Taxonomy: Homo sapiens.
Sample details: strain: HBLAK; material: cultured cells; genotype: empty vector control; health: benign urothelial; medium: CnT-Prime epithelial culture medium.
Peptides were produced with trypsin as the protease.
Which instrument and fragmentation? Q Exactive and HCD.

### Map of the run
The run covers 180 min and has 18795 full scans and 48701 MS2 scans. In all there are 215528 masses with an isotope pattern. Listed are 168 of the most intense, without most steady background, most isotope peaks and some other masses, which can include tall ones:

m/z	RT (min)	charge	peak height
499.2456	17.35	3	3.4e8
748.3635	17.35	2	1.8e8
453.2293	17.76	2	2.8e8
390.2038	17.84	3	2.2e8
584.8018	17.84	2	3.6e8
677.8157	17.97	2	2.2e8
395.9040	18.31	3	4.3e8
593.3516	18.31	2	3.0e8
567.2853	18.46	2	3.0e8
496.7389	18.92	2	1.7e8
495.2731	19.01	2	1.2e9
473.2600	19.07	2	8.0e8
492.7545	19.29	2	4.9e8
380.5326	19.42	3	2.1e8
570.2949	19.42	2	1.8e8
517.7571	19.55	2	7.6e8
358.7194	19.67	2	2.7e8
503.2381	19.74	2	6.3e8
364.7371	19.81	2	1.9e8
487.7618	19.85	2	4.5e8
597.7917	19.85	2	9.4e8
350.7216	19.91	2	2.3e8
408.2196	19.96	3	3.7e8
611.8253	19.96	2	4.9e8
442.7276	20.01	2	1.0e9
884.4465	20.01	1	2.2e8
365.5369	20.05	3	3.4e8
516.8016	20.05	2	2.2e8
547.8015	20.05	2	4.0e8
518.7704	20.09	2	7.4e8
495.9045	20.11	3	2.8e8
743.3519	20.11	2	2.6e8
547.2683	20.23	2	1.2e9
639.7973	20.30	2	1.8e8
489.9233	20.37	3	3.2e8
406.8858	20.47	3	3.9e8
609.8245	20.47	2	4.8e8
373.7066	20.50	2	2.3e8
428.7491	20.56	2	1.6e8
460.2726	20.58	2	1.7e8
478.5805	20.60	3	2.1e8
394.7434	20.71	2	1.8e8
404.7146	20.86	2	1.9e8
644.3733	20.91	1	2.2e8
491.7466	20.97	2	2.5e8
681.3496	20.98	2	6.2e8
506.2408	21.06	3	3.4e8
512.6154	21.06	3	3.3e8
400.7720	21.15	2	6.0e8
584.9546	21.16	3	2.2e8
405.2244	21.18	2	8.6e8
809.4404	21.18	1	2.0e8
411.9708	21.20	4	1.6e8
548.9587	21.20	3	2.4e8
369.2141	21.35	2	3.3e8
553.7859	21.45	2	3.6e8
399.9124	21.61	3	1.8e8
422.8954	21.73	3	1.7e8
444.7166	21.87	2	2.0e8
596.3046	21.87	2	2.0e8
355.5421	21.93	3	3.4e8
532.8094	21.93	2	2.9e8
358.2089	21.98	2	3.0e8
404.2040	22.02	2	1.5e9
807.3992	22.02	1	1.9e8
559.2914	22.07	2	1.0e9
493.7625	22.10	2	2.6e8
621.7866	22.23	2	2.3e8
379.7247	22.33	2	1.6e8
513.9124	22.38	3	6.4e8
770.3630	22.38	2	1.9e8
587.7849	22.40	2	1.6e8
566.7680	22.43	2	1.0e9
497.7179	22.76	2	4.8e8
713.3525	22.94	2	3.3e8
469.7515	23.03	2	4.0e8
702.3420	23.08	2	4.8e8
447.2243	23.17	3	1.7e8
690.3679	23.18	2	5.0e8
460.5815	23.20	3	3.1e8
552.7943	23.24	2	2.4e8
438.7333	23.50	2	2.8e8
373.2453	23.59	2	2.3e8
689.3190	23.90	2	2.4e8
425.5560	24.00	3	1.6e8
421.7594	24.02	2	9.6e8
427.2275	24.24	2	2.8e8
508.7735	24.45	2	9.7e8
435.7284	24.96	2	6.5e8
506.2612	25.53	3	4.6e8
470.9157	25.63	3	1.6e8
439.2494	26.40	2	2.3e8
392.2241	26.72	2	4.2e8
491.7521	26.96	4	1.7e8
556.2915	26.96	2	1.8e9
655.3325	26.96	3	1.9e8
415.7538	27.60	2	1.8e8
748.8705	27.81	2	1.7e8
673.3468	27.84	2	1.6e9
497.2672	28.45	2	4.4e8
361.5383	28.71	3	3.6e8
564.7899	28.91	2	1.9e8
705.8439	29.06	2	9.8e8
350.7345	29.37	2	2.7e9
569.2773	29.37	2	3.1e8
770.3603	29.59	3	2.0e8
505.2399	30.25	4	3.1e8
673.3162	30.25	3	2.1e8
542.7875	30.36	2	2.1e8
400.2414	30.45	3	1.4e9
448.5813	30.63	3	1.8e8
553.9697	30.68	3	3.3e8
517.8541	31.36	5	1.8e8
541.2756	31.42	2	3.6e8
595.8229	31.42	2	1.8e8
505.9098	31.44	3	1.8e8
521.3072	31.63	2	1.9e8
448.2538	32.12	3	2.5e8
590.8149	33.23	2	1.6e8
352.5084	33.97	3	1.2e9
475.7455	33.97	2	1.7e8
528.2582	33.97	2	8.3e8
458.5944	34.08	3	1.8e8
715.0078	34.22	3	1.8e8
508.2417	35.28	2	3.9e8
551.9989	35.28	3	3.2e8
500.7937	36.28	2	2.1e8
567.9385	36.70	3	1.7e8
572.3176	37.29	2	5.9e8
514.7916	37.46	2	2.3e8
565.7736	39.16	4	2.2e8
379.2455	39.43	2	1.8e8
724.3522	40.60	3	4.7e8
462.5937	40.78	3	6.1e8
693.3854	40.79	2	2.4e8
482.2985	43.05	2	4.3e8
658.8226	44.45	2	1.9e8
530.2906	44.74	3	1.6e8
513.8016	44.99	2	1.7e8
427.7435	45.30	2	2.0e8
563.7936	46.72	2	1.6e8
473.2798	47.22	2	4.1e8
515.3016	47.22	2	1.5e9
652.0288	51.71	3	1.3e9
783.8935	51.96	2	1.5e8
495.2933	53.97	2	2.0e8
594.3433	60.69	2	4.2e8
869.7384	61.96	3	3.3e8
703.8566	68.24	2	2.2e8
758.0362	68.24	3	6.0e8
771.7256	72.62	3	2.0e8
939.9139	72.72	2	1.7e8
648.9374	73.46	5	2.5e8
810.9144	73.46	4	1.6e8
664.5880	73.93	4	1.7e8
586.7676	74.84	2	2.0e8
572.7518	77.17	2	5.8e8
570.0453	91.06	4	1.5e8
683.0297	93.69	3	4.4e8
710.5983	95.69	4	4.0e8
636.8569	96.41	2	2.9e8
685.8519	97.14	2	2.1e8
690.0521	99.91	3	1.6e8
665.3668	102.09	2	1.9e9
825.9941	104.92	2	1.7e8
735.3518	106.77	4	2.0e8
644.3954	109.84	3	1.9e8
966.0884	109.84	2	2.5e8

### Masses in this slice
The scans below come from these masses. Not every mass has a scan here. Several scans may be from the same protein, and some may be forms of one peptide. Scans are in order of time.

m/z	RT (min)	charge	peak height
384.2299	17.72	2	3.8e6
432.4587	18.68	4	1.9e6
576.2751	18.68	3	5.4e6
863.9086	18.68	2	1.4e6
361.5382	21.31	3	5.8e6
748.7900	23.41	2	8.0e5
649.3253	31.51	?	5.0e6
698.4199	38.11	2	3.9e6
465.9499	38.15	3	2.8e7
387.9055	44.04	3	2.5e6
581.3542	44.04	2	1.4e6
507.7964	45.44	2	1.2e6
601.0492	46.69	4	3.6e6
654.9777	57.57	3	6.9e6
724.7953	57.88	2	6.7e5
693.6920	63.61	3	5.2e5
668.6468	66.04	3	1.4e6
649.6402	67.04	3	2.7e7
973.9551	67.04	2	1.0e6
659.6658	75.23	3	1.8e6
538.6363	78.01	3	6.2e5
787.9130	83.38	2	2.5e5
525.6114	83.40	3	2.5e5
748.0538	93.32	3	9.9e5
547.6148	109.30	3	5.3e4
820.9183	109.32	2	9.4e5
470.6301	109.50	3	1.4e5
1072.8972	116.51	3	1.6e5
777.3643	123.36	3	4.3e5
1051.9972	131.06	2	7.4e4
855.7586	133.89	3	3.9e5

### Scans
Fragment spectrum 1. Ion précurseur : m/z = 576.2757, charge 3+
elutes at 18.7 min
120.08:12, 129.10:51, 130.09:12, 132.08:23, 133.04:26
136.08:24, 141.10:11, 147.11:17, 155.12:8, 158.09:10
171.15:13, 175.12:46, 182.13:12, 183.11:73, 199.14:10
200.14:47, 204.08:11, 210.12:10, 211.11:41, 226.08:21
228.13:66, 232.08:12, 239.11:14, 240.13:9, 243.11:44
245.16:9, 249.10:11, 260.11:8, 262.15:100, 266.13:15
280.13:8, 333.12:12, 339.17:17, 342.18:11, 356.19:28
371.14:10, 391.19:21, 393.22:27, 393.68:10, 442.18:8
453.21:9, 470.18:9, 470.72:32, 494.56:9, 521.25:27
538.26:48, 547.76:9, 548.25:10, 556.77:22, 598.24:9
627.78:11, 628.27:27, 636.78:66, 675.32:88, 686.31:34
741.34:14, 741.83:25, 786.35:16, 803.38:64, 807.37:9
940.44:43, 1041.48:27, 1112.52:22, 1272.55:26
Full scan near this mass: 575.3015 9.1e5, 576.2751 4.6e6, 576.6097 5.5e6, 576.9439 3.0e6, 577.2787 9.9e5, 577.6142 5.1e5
Assignments: 120.08 imm(F), 133.04 imm(C(cam)), 158.09 y1-NH3, 175.12 y1, 200.14 a2, 204.08 internal C(cam)A-CO, 210.12 b2-H2O, 211.11 b2-NH3, 228.13 b2, 232.08 internal C(cam)A, 239.11 internal TH, 243.11 internal NQ, 260.11 internal VC(cam), 262.15 y2, 266.13 internal HQ, 333.12 internal C(cam)AT, 339.17 b3-NH3, 342.18 internal NQV, 356.19 b3, 391.19 y3, 393.68 y6-NH3 2+, 470.18 internal C(cam)ATH, 470.72 y7 2+, 521.25 y8 2+, 538.26 y4, 547.76 y9-H2O 2+, 548.25 y9-NH3 2+, 556.77 y9 2+, 627.78 y10-H2O 2+, 628.27 y10-NH3 2+, 636.78 y10 2+, 675.32 y5, 686.31 y11 2+, 741.34 y12-H2O 2+, 741.83 y12-NH3 2+, 786.35 y6-NH3, 803.38 y6, 807.37 y13 2+, 940.44 y7, 1041.48 y8, 1112.52 y9, 1272.55 y10
Interpretation: LNQVC(cam)ATHQHFESR - 0.99

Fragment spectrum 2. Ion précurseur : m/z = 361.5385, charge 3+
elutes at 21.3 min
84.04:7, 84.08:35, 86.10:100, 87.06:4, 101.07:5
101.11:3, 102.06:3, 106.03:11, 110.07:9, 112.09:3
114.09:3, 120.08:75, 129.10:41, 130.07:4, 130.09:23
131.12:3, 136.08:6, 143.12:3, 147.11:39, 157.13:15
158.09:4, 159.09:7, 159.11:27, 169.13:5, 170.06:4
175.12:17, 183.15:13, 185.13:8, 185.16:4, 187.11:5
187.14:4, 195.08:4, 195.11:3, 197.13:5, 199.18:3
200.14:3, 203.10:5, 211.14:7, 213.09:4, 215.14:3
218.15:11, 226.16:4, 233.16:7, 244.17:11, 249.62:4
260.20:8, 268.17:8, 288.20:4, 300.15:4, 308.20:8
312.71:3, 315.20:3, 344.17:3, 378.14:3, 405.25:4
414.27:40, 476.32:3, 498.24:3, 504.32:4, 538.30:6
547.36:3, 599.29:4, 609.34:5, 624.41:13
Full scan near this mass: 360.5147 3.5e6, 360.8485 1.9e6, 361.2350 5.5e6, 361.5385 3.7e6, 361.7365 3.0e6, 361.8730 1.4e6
Assignments: 84.04 imm(E-H2O), 86.10 imm(L/I), 102.06 imm(E), 110.07 imm(H), 112.09 imm(R-NH3), 158.09 y1-NH3, 159.11 a2, 175.12 y1, 187.11 b2, 249.62 y4 2+, 300.15 y5 2+, 498.24 y4, 599.29 y5
Interpretation: SVLALTHEGR - 0.55; else other - 0.45

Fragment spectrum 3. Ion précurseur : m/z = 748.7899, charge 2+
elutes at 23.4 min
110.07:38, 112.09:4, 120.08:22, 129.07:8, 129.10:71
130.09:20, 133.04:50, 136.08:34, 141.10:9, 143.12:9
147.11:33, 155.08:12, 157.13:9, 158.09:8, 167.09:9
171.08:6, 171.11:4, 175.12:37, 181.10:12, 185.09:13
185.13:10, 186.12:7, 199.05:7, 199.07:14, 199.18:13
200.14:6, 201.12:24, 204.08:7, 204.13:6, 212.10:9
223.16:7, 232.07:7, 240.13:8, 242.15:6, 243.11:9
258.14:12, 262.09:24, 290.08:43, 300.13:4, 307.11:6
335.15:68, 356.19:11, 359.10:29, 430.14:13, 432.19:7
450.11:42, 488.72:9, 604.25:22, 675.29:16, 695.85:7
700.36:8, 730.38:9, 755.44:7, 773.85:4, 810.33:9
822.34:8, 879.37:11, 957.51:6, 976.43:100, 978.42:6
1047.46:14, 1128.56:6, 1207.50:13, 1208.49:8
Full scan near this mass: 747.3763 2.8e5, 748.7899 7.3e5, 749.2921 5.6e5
Assignments: 112.09 imm(R-NH3), 120.08 imm(F), 129.07 internal AG, 133.04 a1, 155.08 internal PG, 158.09 y1-NH3, 175.12 y1, 204.08 internal C(cam)A-CO, 232.07 internal C(cam)A, 262.09 a2, 290.08 b2, 335.15 y2, 430.14 internal GPDC(cam), 450.11 b3, 488.72 y9 2+, 604.25 y5, 675.29 y6, 822.34 y7, 879.37 y8, 976.43 y9, 1047.46 y10, 1207.50 y11
Interpretation: C(cam)EC(cam)APGFAGPDC(cam)R - 0.99

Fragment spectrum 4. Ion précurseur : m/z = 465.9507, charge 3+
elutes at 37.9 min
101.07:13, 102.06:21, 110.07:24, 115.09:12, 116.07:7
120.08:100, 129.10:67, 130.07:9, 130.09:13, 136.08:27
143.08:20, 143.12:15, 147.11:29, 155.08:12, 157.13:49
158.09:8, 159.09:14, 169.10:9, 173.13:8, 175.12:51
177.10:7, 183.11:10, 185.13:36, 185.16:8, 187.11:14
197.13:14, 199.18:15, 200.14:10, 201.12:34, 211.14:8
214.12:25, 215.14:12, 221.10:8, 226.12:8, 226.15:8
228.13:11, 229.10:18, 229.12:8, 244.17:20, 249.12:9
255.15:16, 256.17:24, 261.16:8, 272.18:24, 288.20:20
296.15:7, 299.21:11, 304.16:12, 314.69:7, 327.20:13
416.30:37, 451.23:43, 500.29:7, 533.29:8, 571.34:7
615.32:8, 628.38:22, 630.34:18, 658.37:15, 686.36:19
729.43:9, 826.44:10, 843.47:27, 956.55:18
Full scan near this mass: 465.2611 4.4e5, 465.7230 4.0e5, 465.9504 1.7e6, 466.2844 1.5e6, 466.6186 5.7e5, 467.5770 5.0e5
Assignments: 129.10 y1-H2O, 130.09 y1-NH3, 147.11 y1, 157.13 a2, 185.13 b2, 200.14 y3-NH3 2+, 214.12 internal AAA, 256.17 b3, 299.21 a4, 314.69 y5 2+, 327.20 b4, 416.30 y3, 628.38 y5, 729.43 y6, 826.44 y7-NH3, 843.47 y7, 956.55 y8
Interpretation: IAAAILNTPDLRK - 0.99

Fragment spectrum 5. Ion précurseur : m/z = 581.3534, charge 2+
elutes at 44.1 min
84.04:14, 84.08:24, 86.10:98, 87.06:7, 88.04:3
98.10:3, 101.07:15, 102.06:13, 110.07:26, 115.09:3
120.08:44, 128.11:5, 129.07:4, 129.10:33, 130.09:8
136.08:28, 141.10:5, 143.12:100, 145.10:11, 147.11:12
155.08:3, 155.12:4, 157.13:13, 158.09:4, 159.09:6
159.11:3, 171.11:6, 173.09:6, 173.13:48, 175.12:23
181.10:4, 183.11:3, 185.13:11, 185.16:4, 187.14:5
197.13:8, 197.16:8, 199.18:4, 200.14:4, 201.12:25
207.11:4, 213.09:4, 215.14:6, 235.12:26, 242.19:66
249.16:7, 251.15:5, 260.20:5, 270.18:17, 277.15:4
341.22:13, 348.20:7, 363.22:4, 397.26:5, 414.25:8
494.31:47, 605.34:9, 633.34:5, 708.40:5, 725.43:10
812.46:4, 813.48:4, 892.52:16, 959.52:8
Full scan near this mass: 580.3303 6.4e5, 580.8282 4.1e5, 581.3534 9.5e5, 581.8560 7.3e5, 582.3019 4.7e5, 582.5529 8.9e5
Assignments: 84.08 imm(K-NH3), 86.10 imm(L/I), 88.04 imm(D), 110.07 imm(H), 129.10 y1-H2O, 130.09 y1-NH3, 143.12 a1, 147.11 y1, 157.13 internal AI-CO, 171.11 b1, 185.13 internal AI, 213.09 internal DP, 235.12 internal PH, 242.19 a2, 251.15 internal HI, 260.20 y2, 270.18 b2, 341.22 b3, 348.20 internal PHI, 494.31 y4, 708.40 y6, 892.52 y8
Interpretation: (cam)-LVAIVDPHIK - 0.85; else other - 0.15

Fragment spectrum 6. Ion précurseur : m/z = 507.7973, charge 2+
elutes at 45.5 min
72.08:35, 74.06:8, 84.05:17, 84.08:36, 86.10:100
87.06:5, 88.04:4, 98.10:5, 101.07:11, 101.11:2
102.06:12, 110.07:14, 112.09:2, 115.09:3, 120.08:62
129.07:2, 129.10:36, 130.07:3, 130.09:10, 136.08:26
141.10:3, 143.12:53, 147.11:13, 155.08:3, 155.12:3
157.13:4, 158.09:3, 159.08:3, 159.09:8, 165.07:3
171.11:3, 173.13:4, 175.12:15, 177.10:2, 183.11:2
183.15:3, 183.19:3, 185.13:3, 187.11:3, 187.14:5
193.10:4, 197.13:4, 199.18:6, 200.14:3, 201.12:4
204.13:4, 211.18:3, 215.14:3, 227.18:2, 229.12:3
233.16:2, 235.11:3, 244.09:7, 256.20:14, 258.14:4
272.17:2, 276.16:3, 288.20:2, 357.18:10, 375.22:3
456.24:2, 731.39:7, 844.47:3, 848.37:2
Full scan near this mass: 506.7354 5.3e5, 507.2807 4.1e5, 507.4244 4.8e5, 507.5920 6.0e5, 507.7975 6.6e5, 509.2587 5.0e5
Assignments: 84.05 imm(E-H2O), 84.08 imm(K-NH3), 86.10 imm(L/I), 88.04 imm(D), 101.11 imm(K), 102.06 imm(E), 129.10 y1-H2O, 130.09 y1-NH3, 143.12 a2, 147.11 y1, 171.11 b2, 187.11 y2-NH3, 204.13 y2, 256.20 a3, 456.24 b5, 731.39 y7, 844.47 y8
Interpretation: GLLDGIELGK - 0.98

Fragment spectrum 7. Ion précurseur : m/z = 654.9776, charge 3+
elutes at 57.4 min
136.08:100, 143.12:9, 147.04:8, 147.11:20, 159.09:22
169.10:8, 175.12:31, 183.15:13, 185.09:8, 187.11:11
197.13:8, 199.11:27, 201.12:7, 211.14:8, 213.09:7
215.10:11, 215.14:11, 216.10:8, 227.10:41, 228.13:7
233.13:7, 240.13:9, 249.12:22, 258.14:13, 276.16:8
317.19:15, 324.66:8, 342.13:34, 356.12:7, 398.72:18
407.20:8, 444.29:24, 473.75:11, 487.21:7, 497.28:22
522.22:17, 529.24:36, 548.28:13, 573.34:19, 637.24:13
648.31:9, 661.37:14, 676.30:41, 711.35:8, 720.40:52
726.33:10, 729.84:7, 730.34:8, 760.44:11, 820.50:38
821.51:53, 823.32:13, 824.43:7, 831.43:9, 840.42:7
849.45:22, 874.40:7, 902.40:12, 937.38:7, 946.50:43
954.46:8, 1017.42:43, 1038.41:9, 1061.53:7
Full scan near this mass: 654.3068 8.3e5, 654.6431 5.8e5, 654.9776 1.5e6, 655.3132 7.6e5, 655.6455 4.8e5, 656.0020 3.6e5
Assignments: 175.12 y1, 342.13 internal PED, 444.29 y4, 473.75 y8 2+, 529.24 b4, 573.34 y5, 648.31 a5, 676.30 b5, 720.40 y6, 831.43 y7-H2O, 849.45 y7, 874.40 a7, 902.40 b7, 946.50 y8, 1017.42 b8, 1061.53 y9
Interpretation: ERNEFPEDPEFEAVVR - 0.99

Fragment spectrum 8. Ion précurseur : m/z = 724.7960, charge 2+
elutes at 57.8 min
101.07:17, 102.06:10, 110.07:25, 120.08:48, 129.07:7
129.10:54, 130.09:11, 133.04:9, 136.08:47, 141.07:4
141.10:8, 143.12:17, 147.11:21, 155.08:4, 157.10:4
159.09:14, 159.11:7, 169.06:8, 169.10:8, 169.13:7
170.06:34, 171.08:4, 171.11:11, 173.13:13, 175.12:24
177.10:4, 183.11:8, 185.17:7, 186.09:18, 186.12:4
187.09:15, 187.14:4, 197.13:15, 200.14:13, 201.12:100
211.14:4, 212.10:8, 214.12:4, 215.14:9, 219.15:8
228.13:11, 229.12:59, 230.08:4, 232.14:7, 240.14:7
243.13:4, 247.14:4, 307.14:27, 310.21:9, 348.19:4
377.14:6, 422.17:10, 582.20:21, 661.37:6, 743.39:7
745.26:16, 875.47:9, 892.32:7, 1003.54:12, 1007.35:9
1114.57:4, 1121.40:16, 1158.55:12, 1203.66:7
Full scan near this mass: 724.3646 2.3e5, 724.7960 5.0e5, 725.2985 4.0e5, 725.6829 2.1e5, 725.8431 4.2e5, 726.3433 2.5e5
Assignments: 120.08 imm(F), 129.10 y1-H2O, 130.09 y1-NH3, 133.04 imm(C(cam)), 136.08 imm(Y), 147.11 y1, 186.12 internal VN-CO, 201.12 a2, 214.12 internal VN, 229.12 b2, 230.08 internal ND, 307.14 y2, 377.14 internal NDF, 422.17 y3, 582.20 y4, 745.26 y5, 892.32 y6, 1007.35 y7, 1121.40 y8
Interpretation: DLVNDFYC(cam)DC(cam)K - 0.99

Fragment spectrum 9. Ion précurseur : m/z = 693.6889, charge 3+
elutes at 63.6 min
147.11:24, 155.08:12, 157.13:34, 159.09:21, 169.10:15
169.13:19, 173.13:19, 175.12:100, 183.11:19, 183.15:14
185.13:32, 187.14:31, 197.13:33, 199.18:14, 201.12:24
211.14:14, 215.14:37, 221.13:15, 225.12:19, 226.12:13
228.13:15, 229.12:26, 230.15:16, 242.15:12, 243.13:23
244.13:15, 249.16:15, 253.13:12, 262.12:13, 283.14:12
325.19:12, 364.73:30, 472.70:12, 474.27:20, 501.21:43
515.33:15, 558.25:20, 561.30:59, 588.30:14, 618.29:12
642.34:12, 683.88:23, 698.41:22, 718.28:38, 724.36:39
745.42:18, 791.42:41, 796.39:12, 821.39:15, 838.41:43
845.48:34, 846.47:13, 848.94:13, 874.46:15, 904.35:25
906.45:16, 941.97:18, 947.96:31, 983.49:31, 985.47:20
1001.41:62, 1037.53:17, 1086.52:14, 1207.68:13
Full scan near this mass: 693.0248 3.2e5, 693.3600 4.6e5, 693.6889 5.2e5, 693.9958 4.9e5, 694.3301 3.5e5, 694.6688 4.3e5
Assignments: 175.12 y1, 230.15 b2, 474.27 y4, 561.30 y5, 724.36 y6, 821.39 y7-NH3, 838.41 y7, 845.48 b8-NH3, 985.47 y8, 1086.52 y9
Interpretation: TKVVYLASETFNYSAIDR as its M+2 isotope - 0.90

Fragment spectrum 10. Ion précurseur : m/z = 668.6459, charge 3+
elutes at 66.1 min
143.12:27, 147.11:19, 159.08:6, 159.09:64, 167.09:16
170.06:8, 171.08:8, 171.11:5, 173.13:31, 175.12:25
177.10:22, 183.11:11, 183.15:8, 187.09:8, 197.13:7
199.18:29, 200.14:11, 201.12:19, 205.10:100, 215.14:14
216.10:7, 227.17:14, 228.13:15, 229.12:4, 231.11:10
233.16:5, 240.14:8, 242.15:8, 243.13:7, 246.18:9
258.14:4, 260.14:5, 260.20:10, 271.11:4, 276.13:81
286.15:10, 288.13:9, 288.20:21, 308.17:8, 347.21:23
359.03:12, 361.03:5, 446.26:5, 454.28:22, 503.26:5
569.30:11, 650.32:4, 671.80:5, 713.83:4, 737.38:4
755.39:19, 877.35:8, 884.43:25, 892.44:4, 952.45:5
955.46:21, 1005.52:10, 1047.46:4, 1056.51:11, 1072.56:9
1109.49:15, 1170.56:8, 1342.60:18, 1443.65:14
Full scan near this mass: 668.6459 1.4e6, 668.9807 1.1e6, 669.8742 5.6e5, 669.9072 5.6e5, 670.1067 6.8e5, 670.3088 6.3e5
Assignments: 143.12 internal AV-CO, 147.11 y1, 159.08 internal TG, 159.09 imm(W), 171.11 internal AV, 177.10 a2, 187.09 b2-H2O, 205.10 b2, 216.10 internal NT, 228.13 internal GAV, 260.14 internal WT-CO, 260.20 y2, 276.13 b3, 286.15 internal VW, 288.13 internal WT, 308.17 internal H(cam)L, 454.28 y3, 569.30 y4, 671.80 y11 2+, 737.38 y5-H2O, 755.39 y5, 884.43 y6, 955.46 y7, 1056.51 y8, 1170.56 y9, 1342.60 y11, 1443.65 y12
Interpretation: FGAVWTGDNTAEWDH(cam)LK - 0.90

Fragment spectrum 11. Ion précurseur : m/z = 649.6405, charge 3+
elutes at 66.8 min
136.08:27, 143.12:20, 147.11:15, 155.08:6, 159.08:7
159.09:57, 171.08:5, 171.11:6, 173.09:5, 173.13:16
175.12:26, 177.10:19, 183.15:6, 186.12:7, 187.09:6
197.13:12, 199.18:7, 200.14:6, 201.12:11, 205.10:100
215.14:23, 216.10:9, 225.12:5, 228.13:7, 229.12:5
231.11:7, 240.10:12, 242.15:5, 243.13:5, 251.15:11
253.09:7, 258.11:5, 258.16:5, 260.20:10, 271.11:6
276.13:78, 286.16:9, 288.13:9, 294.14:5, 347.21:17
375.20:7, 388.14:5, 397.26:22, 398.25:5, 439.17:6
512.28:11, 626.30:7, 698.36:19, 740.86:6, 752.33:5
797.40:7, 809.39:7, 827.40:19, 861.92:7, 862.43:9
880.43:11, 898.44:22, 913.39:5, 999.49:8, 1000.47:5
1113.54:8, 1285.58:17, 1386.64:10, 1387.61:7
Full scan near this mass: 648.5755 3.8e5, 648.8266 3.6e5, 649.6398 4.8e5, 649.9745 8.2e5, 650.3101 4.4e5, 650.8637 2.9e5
Compared with scan 10, the neutral mass is about 57.02 Da lighter. Shared peaks include that scan's b2, b3, y1 and y2. Shifted by that mass: scan 10's y3 to 397.26, y4 to 512.28, y5 to 698.36, y6 to 827.40, y7 to 898.44.
Assignments: 143.12 internal AV-CO, 147.11 y1, 155.08 internal TA-H2O, 159.08 internal TG, 159.09 imm(W), 171.11 internal AV, 173.09 internal TA, 177.10 a2, 187.09 b2-H2O, 205.10 b2, 216.10 internal NT, 228.13 internal GAV, 251.15 internal HL, 253.09 internal DH, 258.16 internal VW-CO, 260.20 y2, 276.13 b3, 286.16 internal VW, 288.13 internal WT, 347.21 a4, 375.20 b4, 388.14 internal TGDN, 397.26 y3, 512.28 y4, 698.36 y5, 809.39 y6-H2O, 827.40 y6, 880.43 y7-H2O, 898.44 y7, 999.49 y8, 1113.54 y9, 1285.58 y11, 1386.64 y12
Interpretation: FGAVWTGDNTAEWDHLK - 0.99

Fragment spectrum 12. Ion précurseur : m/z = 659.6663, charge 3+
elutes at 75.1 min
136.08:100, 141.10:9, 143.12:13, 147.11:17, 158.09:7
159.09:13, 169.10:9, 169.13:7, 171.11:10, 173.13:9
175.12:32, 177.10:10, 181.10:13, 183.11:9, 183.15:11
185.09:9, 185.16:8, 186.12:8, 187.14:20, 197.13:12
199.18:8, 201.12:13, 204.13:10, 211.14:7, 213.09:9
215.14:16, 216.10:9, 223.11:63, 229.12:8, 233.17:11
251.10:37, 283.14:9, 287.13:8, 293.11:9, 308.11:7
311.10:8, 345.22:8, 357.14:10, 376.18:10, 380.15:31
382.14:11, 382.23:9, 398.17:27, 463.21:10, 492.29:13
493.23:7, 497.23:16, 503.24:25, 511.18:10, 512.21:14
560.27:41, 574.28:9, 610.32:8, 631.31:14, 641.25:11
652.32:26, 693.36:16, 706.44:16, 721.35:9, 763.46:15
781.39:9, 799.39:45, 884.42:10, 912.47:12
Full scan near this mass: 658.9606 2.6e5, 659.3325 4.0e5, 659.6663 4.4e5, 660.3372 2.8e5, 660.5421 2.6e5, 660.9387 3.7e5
Assignments: nothing assigned
Interpretation: unknown

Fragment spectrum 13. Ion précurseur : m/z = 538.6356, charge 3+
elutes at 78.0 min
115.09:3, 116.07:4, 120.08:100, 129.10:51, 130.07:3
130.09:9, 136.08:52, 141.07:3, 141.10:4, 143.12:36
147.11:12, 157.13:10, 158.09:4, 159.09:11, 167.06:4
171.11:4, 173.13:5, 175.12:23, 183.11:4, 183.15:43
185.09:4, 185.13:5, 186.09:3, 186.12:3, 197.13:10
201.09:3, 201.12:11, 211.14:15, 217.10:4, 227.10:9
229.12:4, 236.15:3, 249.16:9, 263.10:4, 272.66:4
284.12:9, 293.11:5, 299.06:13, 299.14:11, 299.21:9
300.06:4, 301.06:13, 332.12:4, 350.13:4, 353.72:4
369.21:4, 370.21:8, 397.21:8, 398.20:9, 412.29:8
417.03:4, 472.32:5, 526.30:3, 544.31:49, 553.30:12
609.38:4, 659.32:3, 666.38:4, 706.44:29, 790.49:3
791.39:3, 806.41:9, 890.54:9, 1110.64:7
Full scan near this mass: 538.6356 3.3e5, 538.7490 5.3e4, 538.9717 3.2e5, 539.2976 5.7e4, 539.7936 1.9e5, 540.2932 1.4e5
Assignments: 120.08 imm(F), 129.10 y1-H2O, 130.09 y1-NH3, 141.10 b2-H2O 2+, 143.12 a1, 147.11 y1, 171.11 b1, 272.66 y5 2+, 284.12 internal PEG, 299.14 internal PSN, 299.21 b2, 397.21 internal IPEG, 398.20 internal PSNV, 412.29 b3, 526.30 y5-H2O, 544.31 y5, 790.49 b7-H2O, 806.41 y7
Interpretation: (cam)-LKIPEGLFDPSNVK - 0.40; else other - 0.60

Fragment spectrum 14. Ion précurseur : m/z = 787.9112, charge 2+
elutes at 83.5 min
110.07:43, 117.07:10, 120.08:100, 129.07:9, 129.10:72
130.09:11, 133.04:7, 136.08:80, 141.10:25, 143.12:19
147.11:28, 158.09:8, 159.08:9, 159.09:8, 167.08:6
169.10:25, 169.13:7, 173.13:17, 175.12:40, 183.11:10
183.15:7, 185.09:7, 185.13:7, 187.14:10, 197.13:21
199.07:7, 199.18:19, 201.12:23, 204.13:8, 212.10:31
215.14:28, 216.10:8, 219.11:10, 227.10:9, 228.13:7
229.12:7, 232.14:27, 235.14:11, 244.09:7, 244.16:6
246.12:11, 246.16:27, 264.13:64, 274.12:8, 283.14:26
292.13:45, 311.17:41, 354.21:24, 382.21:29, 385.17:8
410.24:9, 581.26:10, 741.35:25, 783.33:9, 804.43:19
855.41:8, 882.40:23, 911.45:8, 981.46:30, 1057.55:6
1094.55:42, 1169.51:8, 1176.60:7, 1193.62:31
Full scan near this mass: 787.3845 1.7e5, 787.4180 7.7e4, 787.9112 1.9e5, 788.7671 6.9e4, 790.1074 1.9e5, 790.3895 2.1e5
Assignments: 120.08 imm(F), 141.10 a2, 158.09 y1-NH3, 169.10 b2, 175.12 y1, 232.14 y2, 283.14 b3, 311.17 internal PNV, 354.21 a4, 382.21 b4, 410.24 internal PNVV, 581.26 y5, 783.33 y7, 882.40 y8, 981.46 y9, 1094.55 y10, 1193.62 y11
Interpretation: APNVVLVVSDSFDGR - 0.99

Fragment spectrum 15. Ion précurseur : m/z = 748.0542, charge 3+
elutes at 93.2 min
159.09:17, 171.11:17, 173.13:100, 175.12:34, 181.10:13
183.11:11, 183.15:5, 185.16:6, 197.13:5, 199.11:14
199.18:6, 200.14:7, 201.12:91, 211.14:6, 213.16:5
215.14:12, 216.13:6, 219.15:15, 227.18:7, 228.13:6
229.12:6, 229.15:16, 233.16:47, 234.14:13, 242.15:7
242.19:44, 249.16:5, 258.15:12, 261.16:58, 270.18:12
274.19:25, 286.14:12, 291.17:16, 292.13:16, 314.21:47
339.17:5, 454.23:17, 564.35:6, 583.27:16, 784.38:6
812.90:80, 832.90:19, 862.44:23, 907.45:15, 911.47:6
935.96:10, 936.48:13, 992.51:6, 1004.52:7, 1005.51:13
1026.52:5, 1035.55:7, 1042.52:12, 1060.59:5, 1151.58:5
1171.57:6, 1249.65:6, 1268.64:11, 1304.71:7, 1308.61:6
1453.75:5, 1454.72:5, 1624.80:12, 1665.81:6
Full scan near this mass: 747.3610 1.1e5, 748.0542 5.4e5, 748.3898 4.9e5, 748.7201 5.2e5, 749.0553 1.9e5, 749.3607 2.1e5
Assignments: 175.12 y1, 242.19 a2, 270.18 b2, 454.23 y7 2+, 564.35 y4, 832.90 y14-NH3 2+, 907.45 y7, 1035.55 y8, 1249.65 y10, 1453.75 y12
Interpretation: (cam)-VLYQVEGFVDKNNDLLYR - 0.40; else other - 0.60

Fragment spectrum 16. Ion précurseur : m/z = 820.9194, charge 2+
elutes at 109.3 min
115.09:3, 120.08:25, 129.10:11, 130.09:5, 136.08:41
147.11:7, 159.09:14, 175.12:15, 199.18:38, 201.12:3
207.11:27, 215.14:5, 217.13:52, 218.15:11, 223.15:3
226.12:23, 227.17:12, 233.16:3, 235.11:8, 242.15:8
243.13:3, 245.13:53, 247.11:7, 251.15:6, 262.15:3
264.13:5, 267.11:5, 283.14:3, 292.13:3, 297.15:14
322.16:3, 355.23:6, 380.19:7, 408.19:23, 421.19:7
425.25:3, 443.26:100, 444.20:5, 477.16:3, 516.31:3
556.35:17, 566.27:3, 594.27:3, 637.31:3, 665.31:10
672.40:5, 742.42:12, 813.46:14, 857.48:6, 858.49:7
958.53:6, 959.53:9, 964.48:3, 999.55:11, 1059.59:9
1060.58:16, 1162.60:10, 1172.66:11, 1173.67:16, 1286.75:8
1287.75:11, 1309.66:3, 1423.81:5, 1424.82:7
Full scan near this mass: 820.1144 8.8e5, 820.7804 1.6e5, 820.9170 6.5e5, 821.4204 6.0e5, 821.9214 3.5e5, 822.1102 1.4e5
Assignments: 120.08 imm(F), 129.10 y1-H2O, 130.09 y1-NH3, 136.08 imm(Y), 147.11 y1, 159.09 imm(W), 201.12 y2-NH3, 207.11 a2, 218.15 y2, 235.11 b2, 297.15 internal PQA, 408.19 internal YPF, 421.19 internal YWA, 425.25 y4-H2O, 443.26 y4, 444.20 internal WAW, 556.35 y5, 594.27 internal PFYW, 665.31 internal PFYWA, 742.42 y6, 813.46 y7, 999.55 y8, 1162.60 y9, 1309.66 y10
Interpretation: AYPFYWAWLPQAK - 0.99

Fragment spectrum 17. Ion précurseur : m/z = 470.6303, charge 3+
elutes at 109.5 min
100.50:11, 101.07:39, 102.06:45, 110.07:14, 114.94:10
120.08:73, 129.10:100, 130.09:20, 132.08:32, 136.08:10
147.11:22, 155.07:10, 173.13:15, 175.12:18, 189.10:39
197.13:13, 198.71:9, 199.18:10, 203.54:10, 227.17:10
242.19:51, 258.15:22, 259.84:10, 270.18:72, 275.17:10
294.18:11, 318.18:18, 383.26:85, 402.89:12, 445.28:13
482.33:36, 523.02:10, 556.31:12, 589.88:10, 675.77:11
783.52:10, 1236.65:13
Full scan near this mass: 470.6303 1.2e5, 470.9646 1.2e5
Assignments: 101.07 imm(Q), 102.06 imm(E), 129.10 a1, 130.09 y1-NH3, 147.11 y1, 199.18 internal LL-CO, 227.17 internal LL, 242.19 a2, 258.15 y2-NH3, 270.18 b2, 275.17 y2, 383.26 b3, 445.28 y4, 482.33 b4, 556.31 y5-NH3
Interpretation: (cam)-VLLVLELQGLQK - 0.75; else other - 0.25

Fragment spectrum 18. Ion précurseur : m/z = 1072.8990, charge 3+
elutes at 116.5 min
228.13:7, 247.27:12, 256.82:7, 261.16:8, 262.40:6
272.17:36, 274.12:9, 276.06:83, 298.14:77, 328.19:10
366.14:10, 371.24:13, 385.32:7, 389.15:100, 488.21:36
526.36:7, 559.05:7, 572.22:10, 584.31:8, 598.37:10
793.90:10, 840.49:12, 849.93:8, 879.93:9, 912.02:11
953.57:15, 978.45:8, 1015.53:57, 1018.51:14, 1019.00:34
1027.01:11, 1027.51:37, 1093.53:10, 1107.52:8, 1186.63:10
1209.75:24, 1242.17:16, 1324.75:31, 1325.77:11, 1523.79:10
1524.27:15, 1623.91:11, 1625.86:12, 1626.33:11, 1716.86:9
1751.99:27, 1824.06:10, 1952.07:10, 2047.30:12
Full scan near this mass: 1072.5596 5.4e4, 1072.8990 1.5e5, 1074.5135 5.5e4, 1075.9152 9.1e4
Assignments: 228.13 internal LN, 272.17 y2, 274.12 internal C(cam)L, 276.06 b2, 328.19 internal LVD, 371.24 y3, 389.15 b3, 488.21 b4, 598.37 y5, 840.49 y7, 912.02 y17 2+, 953.57 y8, 1186.63 y22 2+, 1209.75 y10, 1242.17 y23-NH3 2+, 1324.75 y11, 1751.99 y16, 1952.07 y18
Interpretation: DC(cam)LVLNQGYLSEAGASLVDQKLELNIVPR as its M+2 isotope - 0.85; else DC(cam)LVLN(deam)QGYLSEAGASLVDQKLELNIVPR as its M+1 isotope - 0.10
The 1 Da shift has two readings: isotope or deamidation.

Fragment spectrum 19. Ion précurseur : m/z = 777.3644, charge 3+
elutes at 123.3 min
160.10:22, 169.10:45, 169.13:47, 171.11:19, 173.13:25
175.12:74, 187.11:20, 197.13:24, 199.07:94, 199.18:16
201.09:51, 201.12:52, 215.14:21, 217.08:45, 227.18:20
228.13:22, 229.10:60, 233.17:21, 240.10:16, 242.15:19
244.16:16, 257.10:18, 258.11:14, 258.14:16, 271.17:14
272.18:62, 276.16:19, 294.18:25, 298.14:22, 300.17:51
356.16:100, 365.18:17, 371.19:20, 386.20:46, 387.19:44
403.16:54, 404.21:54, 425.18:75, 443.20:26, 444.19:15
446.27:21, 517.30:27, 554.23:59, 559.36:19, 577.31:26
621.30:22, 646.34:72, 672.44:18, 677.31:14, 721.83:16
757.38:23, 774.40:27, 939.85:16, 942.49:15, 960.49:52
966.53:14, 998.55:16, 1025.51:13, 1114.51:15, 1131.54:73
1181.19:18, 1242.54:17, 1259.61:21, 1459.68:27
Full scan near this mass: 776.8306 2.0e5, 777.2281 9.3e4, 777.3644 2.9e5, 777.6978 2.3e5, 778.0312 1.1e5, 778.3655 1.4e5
Assignments: 169.10 internal VS-H2O, 187.11 internal VS, 199.07 internal SE-H2O, 201.09 internal AE, 217.08 internal SE, 229.10 a2, 240.10 internal EQ-H2O, 242.15 internal IQ, 257.10 b2, 258.11 internal EQ, 258.14 y2-H2O, 272.18 internal WI-CO, 276.16 y2, 300.17 internal WI, 356.16 b3, 371.19 internal QEI, 386.20 y3-H2O, 387.19 y3-NH3, 403.16 internal SEW, 404.21 y3, 425.18 b4-H2O, 443.20 b4, 444.19 internal WQE, 517.30 y4, 554.23 b5-H2O, 621.30 y10-H2O 2+, 646.34 y5, 721.83 y12-NH3 2+, 757.38 y6-NH3, 774.40 y6, 960.49 y7, 1114.51 y9-NH3, 1131.54 y9, 1259.61 y10, 1459.68 y12
Interpretation: C(pyrocam)IVSEWIAEQGNWQEIQEK - 0.75; else other - 0.25

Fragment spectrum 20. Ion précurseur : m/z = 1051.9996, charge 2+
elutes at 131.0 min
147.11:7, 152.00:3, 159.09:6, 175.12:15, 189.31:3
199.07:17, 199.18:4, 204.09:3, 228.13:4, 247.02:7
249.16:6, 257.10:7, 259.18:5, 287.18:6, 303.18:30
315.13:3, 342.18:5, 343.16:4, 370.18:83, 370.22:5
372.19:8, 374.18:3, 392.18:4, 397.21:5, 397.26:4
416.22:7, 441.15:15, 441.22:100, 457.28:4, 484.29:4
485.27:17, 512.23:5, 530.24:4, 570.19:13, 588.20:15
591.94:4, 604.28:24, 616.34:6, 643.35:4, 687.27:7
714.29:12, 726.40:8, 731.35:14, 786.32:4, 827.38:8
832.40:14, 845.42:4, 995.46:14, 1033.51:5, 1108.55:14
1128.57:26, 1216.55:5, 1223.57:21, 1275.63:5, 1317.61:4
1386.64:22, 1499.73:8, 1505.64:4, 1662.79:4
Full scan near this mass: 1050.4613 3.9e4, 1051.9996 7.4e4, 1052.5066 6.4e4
Assignments: 147.11 y1, 257.10 b2, 342.18 a3, 370.18 b3, 392.18 internal LYD, 397.26 y3, 441.22 b4, 484.29 y4, 604.28 b5, 731.35 y6, 832.40 y7, 995.46 b8, 1108.55 b9, 1223.57 y10, 1386.64 y11, 1499.73 y12, 1662.79 y13
Interpretation: C(pyrocam)ILAYLYDLYTSC(cam)SHLK - 0.75; else other - 0.25

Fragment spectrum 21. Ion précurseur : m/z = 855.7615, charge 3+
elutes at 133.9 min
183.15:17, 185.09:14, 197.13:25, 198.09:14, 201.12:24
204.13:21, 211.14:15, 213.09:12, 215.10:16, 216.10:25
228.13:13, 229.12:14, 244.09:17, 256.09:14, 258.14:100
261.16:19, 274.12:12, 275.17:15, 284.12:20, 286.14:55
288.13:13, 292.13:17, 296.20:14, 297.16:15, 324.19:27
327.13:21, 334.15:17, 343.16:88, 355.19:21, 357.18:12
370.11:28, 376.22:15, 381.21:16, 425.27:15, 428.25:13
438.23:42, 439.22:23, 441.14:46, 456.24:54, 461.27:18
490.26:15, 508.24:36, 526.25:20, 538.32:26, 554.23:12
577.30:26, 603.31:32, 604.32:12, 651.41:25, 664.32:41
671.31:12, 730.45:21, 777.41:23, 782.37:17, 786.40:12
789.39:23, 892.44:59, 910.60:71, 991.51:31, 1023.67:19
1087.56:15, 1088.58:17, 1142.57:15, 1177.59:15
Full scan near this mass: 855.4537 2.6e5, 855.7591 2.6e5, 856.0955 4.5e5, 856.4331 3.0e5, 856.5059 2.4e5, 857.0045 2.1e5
Assignments: 204.13 y2, 258.14 a2, 275.17 y3, 286.14 b2, 343.16 b3, 376.22 y4, 428.25 a4, 456.24 b4, 490.26 y5, 577.30 y6, 603.31 b5, 664.32 y7, 777.41 y8, 789.39 b6, 892.44 y9, 991.51 y10, 1087.56 b9, 1177.59 y11
Interpretation: (cam)-DLGIFWLNAAETWVDISSNTAGK - 0.70; else other - 0.30

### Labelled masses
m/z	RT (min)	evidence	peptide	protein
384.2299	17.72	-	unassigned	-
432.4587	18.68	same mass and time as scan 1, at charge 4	LNQVC(cam)ATHQHFESR	MYO1B
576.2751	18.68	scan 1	LNQVC(cam)ATHQHFESR	MYO1B
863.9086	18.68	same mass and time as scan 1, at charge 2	LNQVC(cam)ATHQHFESR	MYO1B
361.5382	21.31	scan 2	SVLALTHEGR (uncertain)	PTGFRN, if the peptide is right
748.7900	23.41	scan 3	C(cam)EC(cam)APGFAGPDC(cam)R	JAG1 (or a close relative)
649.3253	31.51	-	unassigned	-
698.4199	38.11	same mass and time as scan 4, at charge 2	IAAAILNTPDLRK	GOT2
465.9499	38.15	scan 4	IAAAILNTPDLRK	GOT2
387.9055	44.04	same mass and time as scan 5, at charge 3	(cam)-LVAIVDPHIK	GANAB
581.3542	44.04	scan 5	(cam)-LVAIVDPHIK	GANAB
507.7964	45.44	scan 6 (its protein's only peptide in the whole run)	GLLDGIELGK	NSUN7 (rests on one peptide)
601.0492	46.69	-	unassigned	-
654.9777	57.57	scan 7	ERNEFPEDPEFEAVVR	PI4K2A
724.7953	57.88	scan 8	DLVNDFYC(cam)DC(cam)K	JAG1
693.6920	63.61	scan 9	TKVVYLASETFNYSAIDR as its M+2 isotope	PI4K2A
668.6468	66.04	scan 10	FGAVWTGDNTAEWDH(cam)LK	GANAB
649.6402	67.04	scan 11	FGAVWTGDNTAEWDHLK	GANAB
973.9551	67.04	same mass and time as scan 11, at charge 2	FGAVWTGDNTAEWDHLK	GANAB
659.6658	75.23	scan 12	unassigned	-
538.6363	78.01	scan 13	(cam)-LKIPEGLFDPSNVK (only a guess)	ACTL6A, if the peptide is right
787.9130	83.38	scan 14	APNVVLVVSDSFDGR	ARSK
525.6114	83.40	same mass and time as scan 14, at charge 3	APNVVLVVSDSFDGR	ARSK
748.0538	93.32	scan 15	(cam)-VLYQVEGFVDKNNDLLYR (only a guess)	MYO1B, if the peptide is right
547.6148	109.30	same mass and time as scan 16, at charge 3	AYPFYWAWLPQAK	PI4K2A
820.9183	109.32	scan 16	AYPFYWAWLPQAK	PI4K2A
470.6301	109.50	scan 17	(cam)-VLLVLELQGLQK (uncertain)	GANAB, if the peptide is right
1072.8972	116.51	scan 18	DC(cam)LVLNQGYLSEAGASLVDQKLELNIVPR as its M+2 isotope	PI4K2A
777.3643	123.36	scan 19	C(pyrocam)IVSEWIAEQGNWQEIQEK (uncertain)	PTGFRN, if the peptide is right
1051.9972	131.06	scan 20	C(pyrocam)ILAYLYDLYTSC(cam)SHLK (uncertain)	MED12, if the peptide is right
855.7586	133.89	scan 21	(cam)-DLGIFWLNAAETWVDISSNTAGK (uncertain)	GANAB, if the peptide is right

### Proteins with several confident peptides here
- Scans 3 and 8: 2 peptides of Protein jagged-1 (JAG1, P78504). These scans cover residues 684-694 and 806-818 of its 1218 residues. 1 of the peptides could also come from a close relative.
- Scans 5, 10 and 11: 2 peptides of Neutral alpha-glucosidase AB (GANAB, Q14697). These scans cover residues 463-472 and 611-627 of its 944 residues. Scans 17 and 21 may belong here too.
- Scans 7, 9, 16 and 18: 4 peptides of Phosphatidylinositol 4-kinase type 2-alpha (PI4K2A, Q9BTU6). These scans cover residues 100-115, 182-228 and 361-373 of its 479 residues.